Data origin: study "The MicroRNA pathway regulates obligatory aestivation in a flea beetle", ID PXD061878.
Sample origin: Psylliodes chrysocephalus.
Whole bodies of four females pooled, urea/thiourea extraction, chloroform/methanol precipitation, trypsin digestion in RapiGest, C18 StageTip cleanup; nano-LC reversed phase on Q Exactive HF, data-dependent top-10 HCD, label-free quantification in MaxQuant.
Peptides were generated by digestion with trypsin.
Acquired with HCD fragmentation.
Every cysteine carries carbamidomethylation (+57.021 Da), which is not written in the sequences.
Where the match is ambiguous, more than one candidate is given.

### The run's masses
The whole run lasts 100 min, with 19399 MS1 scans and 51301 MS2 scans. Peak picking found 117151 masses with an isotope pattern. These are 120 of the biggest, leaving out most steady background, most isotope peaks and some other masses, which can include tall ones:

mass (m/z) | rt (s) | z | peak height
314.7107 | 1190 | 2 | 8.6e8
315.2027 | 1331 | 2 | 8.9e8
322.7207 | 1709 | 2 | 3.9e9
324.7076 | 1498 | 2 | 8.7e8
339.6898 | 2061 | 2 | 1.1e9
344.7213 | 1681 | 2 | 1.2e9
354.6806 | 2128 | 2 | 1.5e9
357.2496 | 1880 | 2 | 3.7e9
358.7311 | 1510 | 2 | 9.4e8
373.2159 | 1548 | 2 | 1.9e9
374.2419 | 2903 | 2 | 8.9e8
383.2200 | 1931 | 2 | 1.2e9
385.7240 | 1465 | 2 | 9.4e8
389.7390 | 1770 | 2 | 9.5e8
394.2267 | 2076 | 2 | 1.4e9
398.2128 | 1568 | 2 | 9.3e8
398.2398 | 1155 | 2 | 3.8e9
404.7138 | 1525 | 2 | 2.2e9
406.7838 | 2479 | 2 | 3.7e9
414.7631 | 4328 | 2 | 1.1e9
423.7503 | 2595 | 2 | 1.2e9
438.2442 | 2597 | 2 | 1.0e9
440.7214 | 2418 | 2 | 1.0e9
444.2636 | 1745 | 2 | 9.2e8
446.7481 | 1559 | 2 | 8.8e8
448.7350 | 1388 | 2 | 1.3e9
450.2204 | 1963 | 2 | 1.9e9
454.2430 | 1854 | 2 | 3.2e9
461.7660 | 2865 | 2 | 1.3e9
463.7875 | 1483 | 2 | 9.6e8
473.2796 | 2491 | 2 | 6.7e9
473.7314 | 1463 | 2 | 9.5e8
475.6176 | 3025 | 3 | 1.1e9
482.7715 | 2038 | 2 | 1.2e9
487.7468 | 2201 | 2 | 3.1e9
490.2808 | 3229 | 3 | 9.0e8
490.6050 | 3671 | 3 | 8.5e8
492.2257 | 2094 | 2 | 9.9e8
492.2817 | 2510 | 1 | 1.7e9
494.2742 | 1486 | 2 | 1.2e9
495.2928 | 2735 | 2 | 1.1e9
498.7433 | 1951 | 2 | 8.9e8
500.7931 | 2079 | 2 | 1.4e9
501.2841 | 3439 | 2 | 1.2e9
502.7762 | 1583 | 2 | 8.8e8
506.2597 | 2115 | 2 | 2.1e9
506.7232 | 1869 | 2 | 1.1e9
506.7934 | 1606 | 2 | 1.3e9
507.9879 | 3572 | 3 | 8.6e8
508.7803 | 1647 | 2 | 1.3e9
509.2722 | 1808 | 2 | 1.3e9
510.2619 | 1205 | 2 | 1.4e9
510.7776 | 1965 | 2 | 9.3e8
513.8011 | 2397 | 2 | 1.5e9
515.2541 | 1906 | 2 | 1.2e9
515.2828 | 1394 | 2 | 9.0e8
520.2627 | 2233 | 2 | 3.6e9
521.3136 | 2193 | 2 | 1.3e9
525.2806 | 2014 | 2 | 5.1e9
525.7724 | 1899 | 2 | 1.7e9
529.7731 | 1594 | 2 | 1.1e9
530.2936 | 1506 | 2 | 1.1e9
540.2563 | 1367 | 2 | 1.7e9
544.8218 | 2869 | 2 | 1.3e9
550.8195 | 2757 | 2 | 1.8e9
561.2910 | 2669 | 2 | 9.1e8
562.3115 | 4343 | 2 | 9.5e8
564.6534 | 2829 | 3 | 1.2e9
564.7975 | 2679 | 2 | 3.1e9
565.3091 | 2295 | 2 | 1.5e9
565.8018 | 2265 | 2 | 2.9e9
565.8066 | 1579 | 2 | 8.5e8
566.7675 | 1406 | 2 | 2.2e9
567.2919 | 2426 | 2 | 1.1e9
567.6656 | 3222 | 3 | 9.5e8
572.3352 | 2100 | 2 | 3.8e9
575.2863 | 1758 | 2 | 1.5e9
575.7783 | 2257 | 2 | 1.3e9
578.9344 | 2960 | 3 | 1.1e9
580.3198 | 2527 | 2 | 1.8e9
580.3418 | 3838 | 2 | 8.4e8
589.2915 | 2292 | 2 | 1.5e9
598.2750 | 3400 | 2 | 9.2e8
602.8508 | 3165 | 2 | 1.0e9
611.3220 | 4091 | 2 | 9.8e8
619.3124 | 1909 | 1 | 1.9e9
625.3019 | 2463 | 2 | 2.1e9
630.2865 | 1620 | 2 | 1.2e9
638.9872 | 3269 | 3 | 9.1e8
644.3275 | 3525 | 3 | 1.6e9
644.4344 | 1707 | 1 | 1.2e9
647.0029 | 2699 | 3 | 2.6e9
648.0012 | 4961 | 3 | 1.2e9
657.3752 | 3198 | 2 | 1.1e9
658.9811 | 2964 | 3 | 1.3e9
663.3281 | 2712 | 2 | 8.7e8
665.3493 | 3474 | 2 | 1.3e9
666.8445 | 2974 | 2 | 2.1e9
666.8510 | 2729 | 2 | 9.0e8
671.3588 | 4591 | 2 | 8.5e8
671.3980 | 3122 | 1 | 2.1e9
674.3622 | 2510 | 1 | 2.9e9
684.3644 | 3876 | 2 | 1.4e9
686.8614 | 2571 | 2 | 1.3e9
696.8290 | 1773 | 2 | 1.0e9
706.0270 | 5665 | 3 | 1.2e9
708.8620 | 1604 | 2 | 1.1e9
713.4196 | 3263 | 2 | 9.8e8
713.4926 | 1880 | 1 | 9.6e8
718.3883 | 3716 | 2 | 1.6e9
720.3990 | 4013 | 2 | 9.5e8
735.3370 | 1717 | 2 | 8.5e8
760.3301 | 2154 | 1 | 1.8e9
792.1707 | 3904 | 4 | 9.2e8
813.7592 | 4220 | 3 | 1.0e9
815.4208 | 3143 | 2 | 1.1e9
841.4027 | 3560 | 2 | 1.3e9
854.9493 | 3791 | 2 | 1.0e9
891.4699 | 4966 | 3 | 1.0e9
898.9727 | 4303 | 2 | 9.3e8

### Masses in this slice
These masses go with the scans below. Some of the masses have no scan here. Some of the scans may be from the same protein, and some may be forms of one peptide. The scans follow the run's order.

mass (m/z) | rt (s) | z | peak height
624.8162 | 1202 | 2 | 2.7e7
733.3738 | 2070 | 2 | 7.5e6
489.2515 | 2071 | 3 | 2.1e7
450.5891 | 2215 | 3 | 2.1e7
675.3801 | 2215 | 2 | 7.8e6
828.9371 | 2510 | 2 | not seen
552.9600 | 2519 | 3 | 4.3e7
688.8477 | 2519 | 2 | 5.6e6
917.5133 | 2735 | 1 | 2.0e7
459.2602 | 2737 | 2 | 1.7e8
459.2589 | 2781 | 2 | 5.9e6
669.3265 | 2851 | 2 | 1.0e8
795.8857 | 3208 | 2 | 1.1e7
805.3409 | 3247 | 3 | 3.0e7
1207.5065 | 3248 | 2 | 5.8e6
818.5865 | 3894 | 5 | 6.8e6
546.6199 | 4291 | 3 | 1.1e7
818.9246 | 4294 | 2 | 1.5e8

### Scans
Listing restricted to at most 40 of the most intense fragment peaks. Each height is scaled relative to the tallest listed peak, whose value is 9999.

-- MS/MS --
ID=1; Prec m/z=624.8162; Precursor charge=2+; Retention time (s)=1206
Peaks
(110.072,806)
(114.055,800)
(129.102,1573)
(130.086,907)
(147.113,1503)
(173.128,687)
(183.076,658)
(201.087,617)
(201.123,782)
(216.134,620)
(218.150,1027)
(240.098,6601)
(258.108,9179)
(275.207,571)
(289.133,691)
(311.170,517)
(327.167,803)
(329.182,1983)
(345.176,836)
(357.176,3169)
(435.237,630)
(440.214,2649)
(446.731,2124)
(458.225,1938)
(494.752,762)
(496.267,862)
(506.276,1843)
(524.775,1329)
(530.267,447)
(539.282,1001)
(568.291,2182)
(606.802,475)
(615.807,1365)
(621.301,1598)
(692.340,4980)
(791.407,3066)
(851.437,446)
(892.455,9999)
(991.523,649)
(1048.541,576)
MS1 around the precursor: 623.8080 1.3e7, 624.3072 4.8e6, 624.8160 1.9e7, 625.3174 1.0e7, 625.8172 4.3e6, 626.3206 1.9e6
ID: (ac)-ASGVTVADACKK (confidence 0.99)
Protein: ADF-H domain-containing protein (PSYICH_LOCUS6932, A0A9P0CVM0)
Labelled peaks: [(114.055, "b1"), (129.102, "y1-H2O"), (130.086, "y1-NH3"), (147.113, "y1"), (173.128, "int(VT-CO)"), (183.076, "b2-H2O"), (201.087, "b2"), (201.123, "int(VT)"), (240.098, "b3-H2O"), (258.108, "b3"), (275.207, "y2"), (289.133, "int(CK)"), (329.182, "a4"), (345.176, "int(SGVT)"), (357.176, "b4"), (435.237, "y3"), (440.214, "b5-H2O"), (446.731, "y8++"), (458.225, "b5"), (496.267, "y9++"), (506.276, "y4"), (524.775, "y10++"), (539.282, "b6-H2O"), (568.291, "y11++"), (615.807, "parent-H2O++"), (621.301, "y5"), (692.340, "y6"), (791.407, "y7"), (892.455, "y8"), (991.523, "y9"), (1048.541, "y10")]

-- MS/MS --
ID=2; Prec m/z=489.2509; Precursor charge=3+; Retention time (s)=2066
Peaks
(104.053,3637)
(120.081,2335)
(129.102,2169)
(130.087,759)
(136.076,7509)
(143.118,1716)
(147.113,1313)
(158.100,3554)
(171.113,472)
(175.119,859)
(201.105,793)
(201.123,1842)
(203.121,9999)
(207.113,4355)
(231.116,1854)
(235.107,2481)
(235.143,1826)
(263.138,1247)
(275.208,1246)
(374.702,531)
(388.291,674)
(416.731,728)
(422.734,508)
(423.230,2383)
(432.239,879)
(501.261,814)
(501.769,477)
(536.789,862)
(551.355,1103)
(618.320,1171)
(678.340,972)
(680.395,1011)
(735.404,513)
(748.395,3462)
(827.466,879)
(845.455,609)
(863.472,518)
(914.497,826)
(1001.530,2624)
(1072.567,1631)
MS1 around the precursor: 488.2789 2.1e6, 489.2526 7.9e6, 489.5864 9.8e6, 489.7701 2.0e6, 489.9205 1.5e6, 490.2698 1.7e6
ID: MVYASSFEYLKK (confidence 0.99)
Protein: ADF-H domain-containing protein (PSYICH_LOCUS6932, A0A9P0CVM0)
Labelled peaks: [(104.053, "imm. M"), (120.081, "imm. F"), (129.102, "y1-H2O"), (130.087, "y1-NH3"), (136.076, "imm. Y"), (147.113, "y1"), (203.121, "a2"), (207.113, "int(YA-CO)"), (231.116, "b2"), (235.107, "int(YA)"), (235.143, "int(VY-CO)"), (263.138, "int(VY)"), (275.208, "y2"), (388.291, "y3"), (536.789, "y9++"), (551.355, "y4"), (618.320, "y10++"), (680.395, "y5"), (827.466, "y6"), (914.497, "y7"), (1001.530, "y8"), (1072.567, "y9")]

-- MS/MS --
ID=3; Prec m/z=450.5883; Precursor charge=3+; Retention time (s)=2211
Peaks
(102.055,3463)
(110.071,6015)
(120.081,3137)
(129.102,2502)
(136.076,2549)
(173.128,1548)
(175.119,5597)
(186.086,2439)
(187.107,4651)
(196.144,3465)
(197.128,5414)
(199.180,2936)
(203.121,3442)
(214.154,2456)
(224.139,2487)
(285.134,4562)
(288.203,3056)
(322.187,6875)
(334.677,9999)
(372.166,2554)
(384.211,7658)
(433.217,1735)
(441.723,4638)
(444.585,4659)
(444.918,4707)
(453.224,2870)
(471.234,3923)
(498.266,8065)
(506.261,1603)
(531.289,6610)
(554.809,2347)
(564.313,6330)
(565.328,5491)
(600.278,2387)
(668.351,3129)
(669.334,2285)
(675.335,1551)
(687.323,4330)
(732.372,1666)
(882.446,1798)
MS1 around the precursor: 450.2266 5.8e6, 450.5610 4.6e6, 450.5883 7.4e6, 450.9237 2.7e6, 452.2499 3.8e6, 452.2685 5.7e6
ID: QLILDVHNELR (confidence 0.99)
Protein: SCP domain-containing protein (PSYICH_LOCUS13419, A0A9P0D3R2)
Labelled peaks: [(102.055, "imm. E"), (110.071, "imm. H"), (175.119, "y1"), (214.154, "a2"), (224.139, "b2-H2O"), (288.203, "y2"), (334.677, "y5++"), (384.211, "y6++"), (441.723, "y7++"), (444.585, "parent-H2O+++"), (444.918, "parent-H2O+++ 13C"), (498.266, "y8++"), (531.289, "y4"), (554.809, "y9++"), (565.328, "b5-H2O"), (668.351, "y5"), (882.446, "y7")]
Further peaks fit a co-eluting peptide: HFSVEGQLEFR (3+, m/z 450.23): b2 285.134, y2 322.187, b3 372.166, b4 471.234, y4 564.313, b5 600.278

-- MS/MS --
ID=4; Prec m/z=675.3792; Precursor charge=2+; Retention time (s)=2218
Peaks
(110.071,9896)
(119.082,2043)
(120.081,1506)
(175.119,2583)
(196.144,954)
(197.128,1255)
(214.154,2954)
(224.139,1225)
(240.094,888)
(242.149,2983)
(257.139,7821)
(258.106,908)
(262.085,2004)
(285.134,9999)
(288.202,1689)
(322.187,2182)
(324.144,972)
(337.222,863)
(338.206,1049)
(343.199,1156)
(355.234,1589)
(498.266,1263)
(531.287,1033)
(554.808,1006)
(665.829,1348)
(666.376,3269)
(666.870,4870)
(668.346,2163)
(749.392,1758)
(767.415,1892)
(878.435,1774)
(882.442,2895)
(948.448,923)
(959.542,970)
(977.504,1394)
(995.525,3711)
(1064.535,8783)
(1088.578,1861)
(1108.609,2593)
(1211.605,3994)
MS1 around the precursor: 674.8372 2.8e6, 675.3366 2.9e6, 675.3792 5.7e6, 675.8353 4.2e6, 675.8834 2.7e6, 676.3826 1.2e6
Same neutral mass as scan 3, at another charge and at about the same time. Shared peaks include scan 3's y1, y2, y4, y5, y7, y8++ and y9++.
ID: QLILDVHNELR (confidence 0.99)
Protein: SCP domain-containing protein (PSYICH_LOCUS13419, A0A9P0D3R2)
Labelled peaks: [(110.071, "imm. H"), (175.119, "y1"), (214.154, "a2"), (224.139, "b2-H2O"), (242.149, "b2"), (288.202, "y2"), (337.222, "b3-H2O"), (338.206, "b3-NH3"), (355.234, "b3"), (498.266, "y8++"), (531.287, "y4"), (554.808, "y9++"), (666.376, "parent-H2O++"), (666.870, "parent-NH3++"), (668.346, "y5"), (767.415, "y6"), (882.442, "y7"), (995.525, "y8"), (1108.609, "y9")]

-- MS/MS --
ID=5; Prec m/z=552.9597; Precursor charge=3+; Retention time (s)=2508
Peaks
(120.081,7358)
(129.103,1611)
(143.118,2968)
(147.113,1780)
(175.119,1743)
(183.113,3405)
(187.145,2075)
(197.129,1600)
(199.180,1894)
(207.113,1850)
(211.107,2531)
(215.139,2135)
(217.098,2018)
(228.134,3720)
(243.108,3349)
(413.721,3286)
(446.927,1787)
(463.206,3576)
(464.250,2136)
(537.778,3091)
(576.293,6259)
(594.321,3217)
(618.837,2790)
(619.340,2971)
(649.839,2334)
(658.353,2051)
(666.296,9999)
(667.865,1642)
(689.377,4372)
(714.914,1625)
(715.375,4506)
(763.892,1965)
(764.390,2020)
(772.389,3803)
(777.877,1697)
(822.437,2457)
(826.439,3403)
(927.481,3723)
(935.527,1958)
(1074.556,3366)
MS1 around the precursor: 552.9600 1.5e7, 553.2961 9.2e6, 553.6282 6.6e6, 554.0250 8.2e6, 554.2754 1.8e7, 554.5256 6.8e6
ID: LNNQLFTHIICQR (confidence 0.99)
Protein: SCP domain-containing protein (PSYICH_LOCUS13419, A0A9P0D3R2)
Labelled peaks: [(120.081, "imm. F"), (175.119, "y1"), (211.107, "b2-NH3"), (228.134, "b2"), (243.108, "int(NQ)"), (413.721, "y6++"), (463.206, "y3"), (464.250, "y7++"), (537.778, "y8++"), (576.293, "y4"), (594.321, "y9++"), (649.839, "y10-NH3++"), (658.353, "y10++"), (689.377, "y5"), (715.375, "y11++"), (763.892, "y12-NH3++"), (764.390, "y12-NH3++ 13C"), (772.389, "y12++"), (826.439, "y6"), (927.481, "y7"), (1074.556, "y8")]

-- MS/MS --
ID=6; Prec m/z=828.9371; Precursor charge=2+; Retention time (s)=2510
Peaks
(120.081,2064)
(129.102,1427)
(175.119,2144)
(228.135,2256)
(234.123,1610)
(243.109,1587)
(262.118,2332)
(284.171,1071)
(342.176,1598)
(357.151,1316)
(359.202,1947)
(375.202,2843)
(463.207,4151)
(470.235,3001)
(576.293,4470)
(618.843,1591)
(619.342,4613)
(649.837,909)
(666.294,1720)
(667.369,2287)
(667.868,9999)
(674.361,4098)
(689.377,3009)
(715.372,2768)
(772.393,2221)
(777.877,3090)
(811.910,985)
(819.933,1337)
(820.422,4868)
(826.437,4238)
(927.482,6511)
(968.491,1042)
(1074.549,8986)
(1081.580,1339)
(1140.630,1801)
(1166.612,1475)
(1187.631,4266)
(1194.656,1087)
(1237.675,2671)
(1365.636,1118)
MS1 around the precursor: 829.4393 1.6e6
The same neutral mass as scan 5, at another charge and at about the same time. The peaks in common include that scan's y3, y4, y5, y6, y7, y8, y11++ and y12++.
ID: LNNQLFTHIICQR (confidence 0.99)
Protein: SCP domain-containing protein (PSYICH_LOCUS13419, A0A9P0D3R2)
Labelled peaks: [(120.081, "imm. F"), (175.119, "y1"), (228.135, "b2"), (243.109, "int(NQ)"), (342.176, "b3"), (357.151, "int(NNQ)"), (463.207, "y3"), (470.235, "b4"), (576.293, "y4"), (649.837, "y10-NH3++"), (689.377, "y5"), (715.372, "y11++"), (772.393, "y12++"), (819.933, "parent-H2O++"), (820.422, "parent-NH3++"), (826.437, "y6"), (927.482, "y7"), (968.491, "b8"), (1074.549, "y8"), (1081.580, "b9"), (1187.631, "y9"), (1194.656, "b10")]

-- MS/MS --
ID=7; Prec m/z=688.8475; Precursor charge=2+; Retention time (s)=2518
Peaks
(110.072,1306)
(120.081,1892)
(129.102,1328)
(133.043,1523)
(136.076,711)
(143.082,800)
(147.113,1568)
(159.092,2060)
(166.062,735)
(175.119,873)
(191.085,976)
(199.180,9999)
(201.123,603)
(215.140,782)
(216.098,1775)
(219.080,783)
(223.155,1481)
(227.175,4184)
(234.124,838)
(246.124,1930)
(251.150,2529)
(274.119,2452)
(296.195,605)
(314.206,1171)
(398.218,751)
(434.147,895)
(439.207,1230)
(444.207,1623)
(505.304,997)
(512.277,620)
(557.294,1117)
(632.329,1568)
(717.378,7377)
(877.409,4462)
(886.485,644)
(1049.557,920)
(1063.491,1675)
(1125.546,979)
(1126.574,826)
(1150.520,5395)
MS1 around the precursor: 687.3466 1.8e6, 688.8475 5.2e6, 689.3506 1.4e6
ID: LISWCPDTASVK (confidence 0.99)
Protein: ADF-H domain-containing protein (PSYICH_LOCUS6932, A0A9P0CVM0)
Labelled peaks: [(129.102, "y1-H2O"), (133.043, "imm. C(cam)"), (147.113, "y1"), (159.092, "imm. W"), (199.180, "a2"), (201.123, "int(IS)"), (227.175, "b2"), (246.124, "int(SW-CO)"), (274.119, "int(SW)"), (296.195, "b3-H2O"), (314.206, "b3"), (434.147, "int(SWC)"), (439.207, "y8++"), (505.304, "y5"), (717.378, "y7"), (877.409, "y8"), (1063.491, "y9"), (1150.520, "y10")]

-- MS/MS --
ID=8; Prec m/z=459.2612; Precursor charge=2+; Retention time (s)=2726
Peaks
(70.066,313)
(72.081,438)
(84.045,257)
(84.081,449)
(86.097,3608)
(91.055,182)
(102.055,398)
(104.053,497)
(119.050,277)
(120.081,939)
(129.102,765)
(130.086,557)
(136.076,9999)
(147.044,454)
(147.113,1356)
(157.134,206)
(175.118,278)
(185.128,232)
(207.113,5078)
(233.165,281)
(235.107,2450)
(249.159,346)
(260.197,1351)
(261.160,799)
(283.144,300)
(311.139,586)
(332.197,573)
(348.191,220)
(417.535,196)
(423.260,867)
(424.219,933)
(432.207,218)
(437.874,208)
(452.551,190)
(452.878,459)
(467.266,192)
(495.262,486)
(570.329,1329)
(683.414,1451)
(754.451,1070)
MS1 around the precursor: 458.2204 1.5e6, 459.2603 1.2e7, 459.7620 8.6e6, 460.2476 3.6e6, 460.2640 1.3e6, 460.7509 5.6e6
ID: YAIFYIK (confidence 0.99)
Protein: ADF-H domain-containing protein (PSYICH_LOCUS6932, A0A9P0CVM0)
Labelled peaks: [(84.081, "imm. K-NH3"), (86.097, "imm. L/I"), (120.081, "imm. F"), (129.102, "y1-H2O"), (130.086, "y1-NH3"), (136.076, "imm. Y"), (147.113, "y1"), (157.134, "int(AI-CO)"), (185.128, "int(AI)"), (207.113, "a2"), (233.165, "int(IF-CO)"), (235.107, "b2"), (260.197, "y2"), (261.160, "int(IF)"), (283.144, "int(FY-CO)"), (311.139, "int(FY)"), (332.197, "int(AIF)"), (348.191, "b3"), (423.260, "y3"), (467.266, "a4"), (495.262, "b4"), (570.329, "y4"), (683.414, "y5"), (754.451, "y6")]

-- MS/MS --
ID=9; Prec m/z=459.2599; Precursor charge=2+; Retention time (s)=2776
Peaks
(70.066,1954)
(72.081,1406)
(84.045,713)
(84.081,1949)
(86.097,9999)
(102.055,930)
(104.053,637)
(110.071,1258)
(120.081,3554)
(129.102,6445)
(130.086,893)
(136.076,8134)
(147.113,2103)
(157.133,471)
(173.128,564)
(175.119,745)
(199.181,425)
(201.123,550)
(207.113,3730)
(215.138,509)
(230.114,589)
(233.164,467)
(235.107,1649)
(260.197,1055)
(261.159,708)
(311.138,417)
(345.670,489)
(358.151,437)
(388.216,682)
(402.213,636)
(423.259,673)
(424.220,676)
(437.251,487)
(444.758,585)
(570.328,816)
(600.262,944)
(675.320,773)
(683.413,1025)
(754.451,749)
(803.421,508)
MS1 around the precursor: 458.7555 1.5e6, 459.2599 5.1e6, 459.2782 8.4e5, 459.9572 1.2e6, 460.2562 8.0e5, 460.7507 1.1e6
Same precursor as scan 8. The peaks in common include scan 8's b2, y1, y2, y3, y4, y5 and y6.
ID: YAIFYIK (confidence 0.99)
Protein: ADF-H domain-containing protein (PSYICH_LOCUS6932, A0A9P0CVM0)
Labelled peaks: [(84.081, "imm. K-NH3"), (86.097, "imm. L/I"), (120.081, "imm. F"), (129.102, "y1-H2O"), (130.086, "y1-NH3"), (136.076, "imm. Y"), (147.113, "y1"), (207.113, "a2"), (233.164, "int(IF-CO)"), (235.107, "b2"), (260.197, "y2"), (261.159, "int(IF)"), (311.138, "int(FY)"), (423.259, "y3"), (424.220, "int(IFY)"), (570.328, "y4"), (683.413, "y5"), (754.451, "y6")]

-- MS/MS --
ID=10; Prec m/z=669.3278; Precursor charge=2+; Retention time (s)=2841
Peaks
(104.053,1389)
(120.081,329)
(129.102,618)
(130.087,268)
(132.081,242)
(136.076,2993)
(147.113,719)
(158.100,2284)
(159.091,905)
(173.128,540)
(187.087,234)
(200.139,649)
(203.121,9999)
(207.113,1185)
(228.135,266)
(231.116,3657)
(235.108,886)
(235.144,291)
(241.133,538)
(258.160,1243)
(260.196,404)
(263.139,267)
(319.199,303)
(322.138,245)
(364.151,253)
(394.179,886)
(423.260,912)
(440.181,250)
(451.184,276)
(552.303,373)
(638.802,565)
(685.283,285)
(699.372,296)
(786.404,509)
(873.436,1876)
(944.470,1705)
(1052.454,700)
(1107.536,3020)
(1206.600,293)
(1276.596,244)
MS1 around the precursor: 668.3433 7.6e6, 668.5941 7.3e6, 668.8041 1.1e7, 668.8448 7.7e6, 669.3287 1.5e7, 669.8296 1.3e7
Relative to scan 2, the neutral mass is about 128.09 Da lighter. The peaks in common include scan 2's b2 and y1. Moved by the same mass: scan 2's y3 to 260.196 (y2 here), y4 to 423.260 (y3 here), y5 to 552.303 (y4 here), y6 to 699.372 (y5 here), y7 to 786.404 (y6 here).
ID: MVYASSFEYLK (confidence 0.99)
Protein: ADF-H domain-containing protein (PSYICH_LOCUS6932, A0A9P0CVM0)
Labelled peaks: [(104.053, "imm. M"), (120.081, "imm. F"), (129.102, "y1-H2O"), (130.087, "y1-NH3"), (136.076, "imm. Y"), (147.113, "y1"), (203.121, "a2"), (207.113, "int(YA-CO)"), (231.116, "b2"), (235.108, "int(YA)"), (235.144, "int(VY-CO)"), (260.196, "y2"), (263.139, "int(VY)"), (322.138, "int(YAS)"), (364.151, "int(SFE)"), (394.179, "b3"), (423.260, "y3"), (440.181, "int(FEY)"), (451.184, "int(SSFE)"), (552.303, "y4"), (699.372, "y5"), (786.404, "y6"), (873.436, "y7"), (944.470, "y8"), (1107.536, "y9"), (1206.600, "y10")]

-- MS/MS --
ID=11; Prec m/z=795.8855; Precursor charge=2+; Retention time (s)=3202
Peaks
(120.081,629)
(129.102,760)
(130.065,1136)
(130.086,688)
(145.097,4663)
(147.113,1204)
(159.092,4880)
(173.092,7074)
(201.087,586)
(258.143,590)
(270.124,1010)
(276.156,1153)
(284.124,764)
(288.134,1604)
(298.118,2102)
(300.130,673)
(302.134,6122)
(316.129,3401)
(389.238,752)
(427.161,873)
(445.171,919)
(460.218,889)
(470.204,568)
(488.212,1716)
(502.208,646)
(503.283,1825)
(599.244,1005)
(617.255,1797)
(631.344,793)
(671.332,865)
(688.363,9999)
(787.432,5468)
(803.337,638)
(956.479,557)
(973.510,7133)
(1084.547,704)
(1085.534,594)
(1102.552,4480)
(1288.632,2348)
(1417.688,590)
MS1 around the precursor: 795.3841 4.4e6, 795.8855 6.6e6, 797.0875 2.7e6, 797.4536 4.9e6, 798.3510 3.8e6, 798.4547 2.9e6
ID: TAEWEWVGQNLEK selected as M+1 (confidence 0.99)
Protein: SCP domain-containing protein (PSYICH_LOCUS13419, A0A9P0D3R2)
Labelled peaks: [(129.102, "y1-H2O"), (130.086, "y1-NH3"), (145.097, "a2"), (147.113, "y1"), (159.092, "imm. W"), (173.092, "b2"), (201.087, "int(AE)"), (258.143, "y2-H2O"), (276.156, "y2"), (284.124, "b3-H2O"), (288.134, "int(EW-CO)"), (298.118, "int(EW-H2O)"), (300.130, "int(GQN)"), (302.134, "b3"), (316.129, "int(EW)"), (389.238, "y3"), (427.161, "int(EWE-H2O)"), (445.171, "int(EWE)"), (460.218, "a4"), (470.204, "b4-H2O"), (488.212, "b4"), (502.208, "int(WEW)"), (503.283, "y4"), (599.244, "b5-H2O"), (617.255, "b5"), (631.344, "y5"), (671.332, "y6-NH3"), (688.363, "y6"), (787.432, "y7"), (803.337, "b6"), (956.479, "y8-NH3"), (973.510, "y8"), (1084.547, "y9-H2O"), (1085.534, "y9-NH3"), (1102.552, "y9"), (1288.632, "y10")]

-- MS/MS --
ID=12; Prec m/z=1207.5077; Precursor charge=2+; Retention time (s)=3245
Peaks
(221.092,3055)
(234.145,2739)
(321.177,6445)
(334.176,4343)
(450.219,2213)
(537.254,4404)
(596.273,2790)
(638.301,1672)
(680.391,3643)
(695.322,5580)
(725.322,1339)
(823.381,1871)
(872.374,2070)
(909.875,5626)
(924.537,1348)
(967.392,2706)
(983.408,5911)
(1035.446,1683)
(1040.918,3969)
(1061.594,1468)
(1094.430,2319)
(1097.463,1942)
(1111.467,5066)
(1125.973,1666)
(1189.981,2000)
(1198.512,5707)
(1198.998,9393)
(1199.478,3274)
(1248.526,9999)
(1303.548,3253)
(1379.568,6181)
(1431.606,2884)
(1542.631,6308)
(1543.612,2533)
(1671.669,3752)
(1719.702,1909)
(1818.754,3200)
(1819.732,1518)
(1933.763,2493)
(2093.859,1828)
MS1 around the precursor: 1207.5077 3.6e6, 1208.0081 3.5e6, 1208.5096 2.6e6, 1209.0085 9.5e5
ID: YGLFDFEYMHQCQGTSESSK (confidence 0.99)
Protein: ADF-H domain-containing protein (PSYICH_LOCUS6932, A0A9P0CVM0)
Labelled peaks: [(221.092, "b2"), (234.145, "y2"), (321.177, "y3"), (334.176, "b3"), (450.219, "y4"), (537.254, "y5"), (596.273, "b5"), (638.301, "y6"), (695.322, "y7"), (725.322, "b6-H2O"), (823.381, "y8"), (872.374, "b7"), (909.875, "y15++"), (967.392, "y16++"), (983.408, "y9"), (1035.446, "b8"), (1040.918, "y17++"), (1094.430, "y10-NH3"), (1097.463, "y18++"), (1111.467, "y10"), (1125.973, "y19++"), (1198.512, "parent-H2O++"), (1198.998, "parent-NH3++"), (1248.526, "y11"), (1303.548, "b10"), (1379.568, "y12"), (1431.606, "b11"), (1542.631, "y13"), (1671.669, "y14"), (1719.702, "b13"), (1818.754, "y15"), (1933.763, "y16"), (2093.859, "b17")]

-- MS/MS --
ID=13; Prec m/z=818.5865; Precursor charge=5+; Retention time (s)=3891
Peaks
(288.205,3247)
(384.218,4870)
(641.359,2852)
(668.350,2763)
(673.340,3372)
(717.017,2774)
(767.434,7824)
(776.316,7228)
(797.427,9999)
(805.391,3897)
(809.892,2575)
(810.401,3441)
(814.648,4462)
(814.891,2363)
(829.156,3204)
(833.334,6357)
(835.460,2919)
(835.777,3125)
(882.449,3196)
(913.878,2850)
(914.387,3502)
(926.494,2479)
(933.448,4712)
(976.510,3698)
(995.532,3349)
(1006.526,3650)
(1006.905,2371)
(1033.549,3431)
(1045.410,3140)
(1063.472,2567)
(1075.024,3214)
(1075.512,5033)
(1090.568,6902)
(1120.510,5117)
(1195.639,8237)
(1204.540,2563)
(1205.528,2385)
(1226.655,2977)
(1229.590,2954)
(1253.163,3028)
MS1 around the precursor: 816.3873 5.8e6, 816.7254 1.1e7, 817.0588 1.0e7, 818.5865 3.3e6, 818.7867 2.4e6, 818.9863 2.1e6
ID: KNMNCGAGPDCGSSFNPIDLTEEDKQLILDVHNELR selected as M+2 (confidence 0.80); else KNMNCGAGPDCGSSFN(deam)PIDLTEEDKQLILDVHNELR selected as M+1 (confidence 0.05)
Protein: SCP domain-containing protein (PSYICH_LOCUS13419, A0A9P0D3R2)
Labelled peaks for the leading candidate: [(288.205, "y2"), (384.218, "y6++"), (668.350, "y5"), (776.316, "b7"), (797.427, "y20+++"), (833.334, "b8"), (882.449, "y7"), (976.510, "y16++"), (995.532, "y8"), (1090.568, "y18++"), (1195.639, "y20++")]

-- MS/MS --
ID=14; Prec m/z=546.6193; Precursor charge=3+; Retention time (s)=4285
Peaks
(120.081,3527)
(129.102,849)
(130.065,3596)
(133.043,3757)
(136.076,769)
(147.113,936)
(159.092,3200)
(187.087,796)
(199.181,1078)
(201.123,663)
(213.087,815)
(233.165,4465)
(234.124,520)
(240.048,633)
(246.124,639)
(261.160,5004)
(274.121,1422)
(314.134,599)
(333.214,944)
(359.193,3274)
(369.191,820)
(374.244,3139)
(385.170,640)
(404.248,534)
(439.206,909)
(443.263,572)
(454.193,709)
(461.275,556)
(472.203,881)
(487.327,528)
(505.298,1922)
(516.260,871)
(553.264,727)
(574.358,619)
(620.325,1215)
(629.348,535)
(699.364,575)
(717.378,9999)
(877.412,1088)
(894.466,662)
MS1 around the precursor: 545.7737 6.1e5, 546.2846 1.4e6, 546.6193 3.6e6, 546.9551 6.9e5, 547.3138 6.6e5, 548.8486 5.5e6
ID: LFLISWCPDTASVK selected as M+1 (confidence 0.99)
Protein: ADF-H domain-containing protein (PSYICH_LOCUS6932, A0A9P0CVM0)
Labelled peaks: [(120.081, "imm. F"), (129.102, "y1-H2O"), (133.043, "imm. C(cam)"), (147.113, "y1"), (159.092, "imm. W"), (201.123, "int(IS)"), (213.087, "int(PD)"), (233.165, "a2"), (246.124, "int(SW-CO)"), (261.160, "b2"), (274.121, "int(SW)"), (314.134, "int(PDT)"), (333.214, "y3"), (359.193, "y7++"), (374.244, "b3"), (385.170, "int(PDTA)"), (404.248, "y4"), (439.206, "y8++"), (461.275, "int(FLIS)"), (472.203, "int(PDTAS)"), (487.327, "b4"), (505.298, "y5"), (574.358, "b5"), (620.325, "y6"), (699.364, "y7-H2O"), (717.378, "y7"), (877.412, "y8")]

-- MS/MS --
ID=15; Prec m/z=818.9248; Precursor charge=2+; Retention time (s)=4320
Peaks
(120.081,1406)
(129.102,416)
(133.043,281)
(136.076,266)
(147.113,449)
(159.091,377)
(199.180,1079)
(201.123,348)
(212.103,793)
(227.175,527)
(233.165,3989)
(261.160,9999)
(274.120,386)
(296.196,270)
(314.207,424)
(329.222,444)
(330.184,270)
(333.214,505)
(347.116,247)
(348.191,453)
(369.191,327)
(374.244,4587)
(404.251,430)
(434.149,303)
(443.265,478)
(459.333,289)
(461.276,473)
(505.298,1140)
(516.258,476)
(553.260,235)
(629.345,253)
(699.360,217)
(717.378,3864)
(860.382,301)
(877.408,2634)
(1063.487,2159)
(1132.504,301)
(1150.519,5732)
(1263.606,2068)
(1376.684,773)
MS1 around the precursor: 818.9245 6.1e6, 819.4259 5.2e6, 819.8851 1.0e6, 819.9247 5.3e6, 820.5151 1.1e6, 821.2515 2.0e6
Compared with scan 7, this peptide measures about 260.15 Da heavier. Shared peaks include scan 7's y1, y5, y7, y8, y9 and y10.
ID: LFLISWCPDTASVK (confidence 0.99)
Protein: ADF-H domain-containing protein (PSYICH_LOCUS6932, A0A9P0CVM0)
Labelled peaks: [(120.081, "imm. F"), (129.102, "y1-H2O"), (133.043, "imm. C(cam)"), (147.113, "y1"), (159.091, "imm. W"), (199.180, "int(LI-CO)"), (201.123, "int(IS)"), (227.175, "int(LI)"), (233.165, "a2"), (261.160, "b2"), (274.120, "int(SW)"), (296.196, "int(LIS-H2O)"), (314.207, "int(LIS)"), (333.214, "y3"), (347.116, "int(WC)"), (374.244, "b3"), (404.251, "y4"), (434.149, "int(SWC)"), (461.276, "int(FLIS)"), (505.298, "y5"), (699.360, "y7-H2O"), (717.378, "y7"), (860.382, "y8-NH3"), (877.408, "y8"), (1063.487, "y9"), (1132.504, "y10-H2O"), (1150.519, "y10"), (1263.606, "y11"), (1376.684, "y12")]

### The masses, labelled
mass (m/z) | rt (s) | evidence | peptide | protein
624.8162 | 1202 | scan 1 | (ac)-ASGVTVADACKK | ADF-H domain-containing protein (A0A9P0CVM0)
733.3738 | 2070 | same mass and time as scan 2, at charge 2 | MVYASSFEYLKK | ADF-H domain-containing protein (A0A9P0CVM0)
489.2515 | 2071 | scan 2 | MVYASSFEYLKK | ADF-H domain-containing protein (A0A9P0CVM0)
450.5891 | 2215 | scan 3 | QLILDVHNELR | SCP domain-containing protein (A0A9P0D3R2)
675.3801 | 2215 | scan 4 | QLILDVHNELR | SCP domain-containing protein (A0A9P0D3R2)
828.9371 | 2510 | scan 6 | LNNQLFTHIICQR | SCP domain-containing protein (A0A9P0D3R2)
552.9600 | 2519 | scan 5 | LNNQLFTHIICQR | SCP domain-containing protein (A0A9P0D3R2)
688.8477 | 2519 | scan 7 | LISWCPDTASVK | ADF-H domain-containing protein (A0A9P0CVM0)
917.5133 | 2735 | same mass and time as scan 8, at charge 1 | YAIFYIK | ADF-H domain-containing protein (A0A9P0CVM0)
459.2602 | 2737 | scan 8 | YAIFYIK | ADF-H domain-containing protein (A0A9P0CVM0)
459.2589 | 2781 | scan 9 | YAIFYIK | ADF-H domain-containing protein (A0A9P0CVM0)
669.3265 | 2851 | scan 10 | MVYASSFEYLK | ADF-H domain-containing protein (A0A9P0CVM0)
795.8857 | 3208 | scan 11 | TAEWEWVGQNLEK selected as M+1 | SCP domain-containing protein (A0A9P0D3R2)
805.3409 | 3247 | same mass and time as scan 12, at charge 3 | YGLFDFEYMHQCQGTSESSK | ADF-H domain-containing protein (A0A9P0CVM0)
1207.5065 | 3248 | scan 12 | YGLFDFEYMHQCQGTSESSK | ADF-H domain-containing protein (A0A9P0CVM0)
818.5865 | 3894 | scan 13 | KNMNCGAGPDCGSSFNPIDLTEEDKQLILDVHNELR selected as M+2 (uncertain) | SCP domain-containing protein (A0A9P0D3R2)
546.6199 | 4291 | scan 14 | LFLISWCPDTASVK selected as M+1 | ADF-H domain-containing protein (A0A9P0CVM0)
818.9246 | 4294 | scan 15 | LFLISWCPDTASVK | ADF-H domain-containing protein (A0A9P0CVM0)

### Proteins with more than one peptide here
- Scans 1, 2, 7, 8, 9, 10, 12, 14 and 15: 7 peptides of ADF-H domain-containing protein (PSYICH_LOCUS6932, A0A9P0CVM0). These scans cover residues 2-13, 26-32, 66-85, 89-102 and 105-116 of its 148 residues.
- Scans 3, 4, 5, 6, 11 and 13: 4 peptides of SCP domain-containing protein (PSYICH_LOCUS13419, A0A9P0D3R2). These scans cover residues 32-80 and 129-141 of its 257 residues.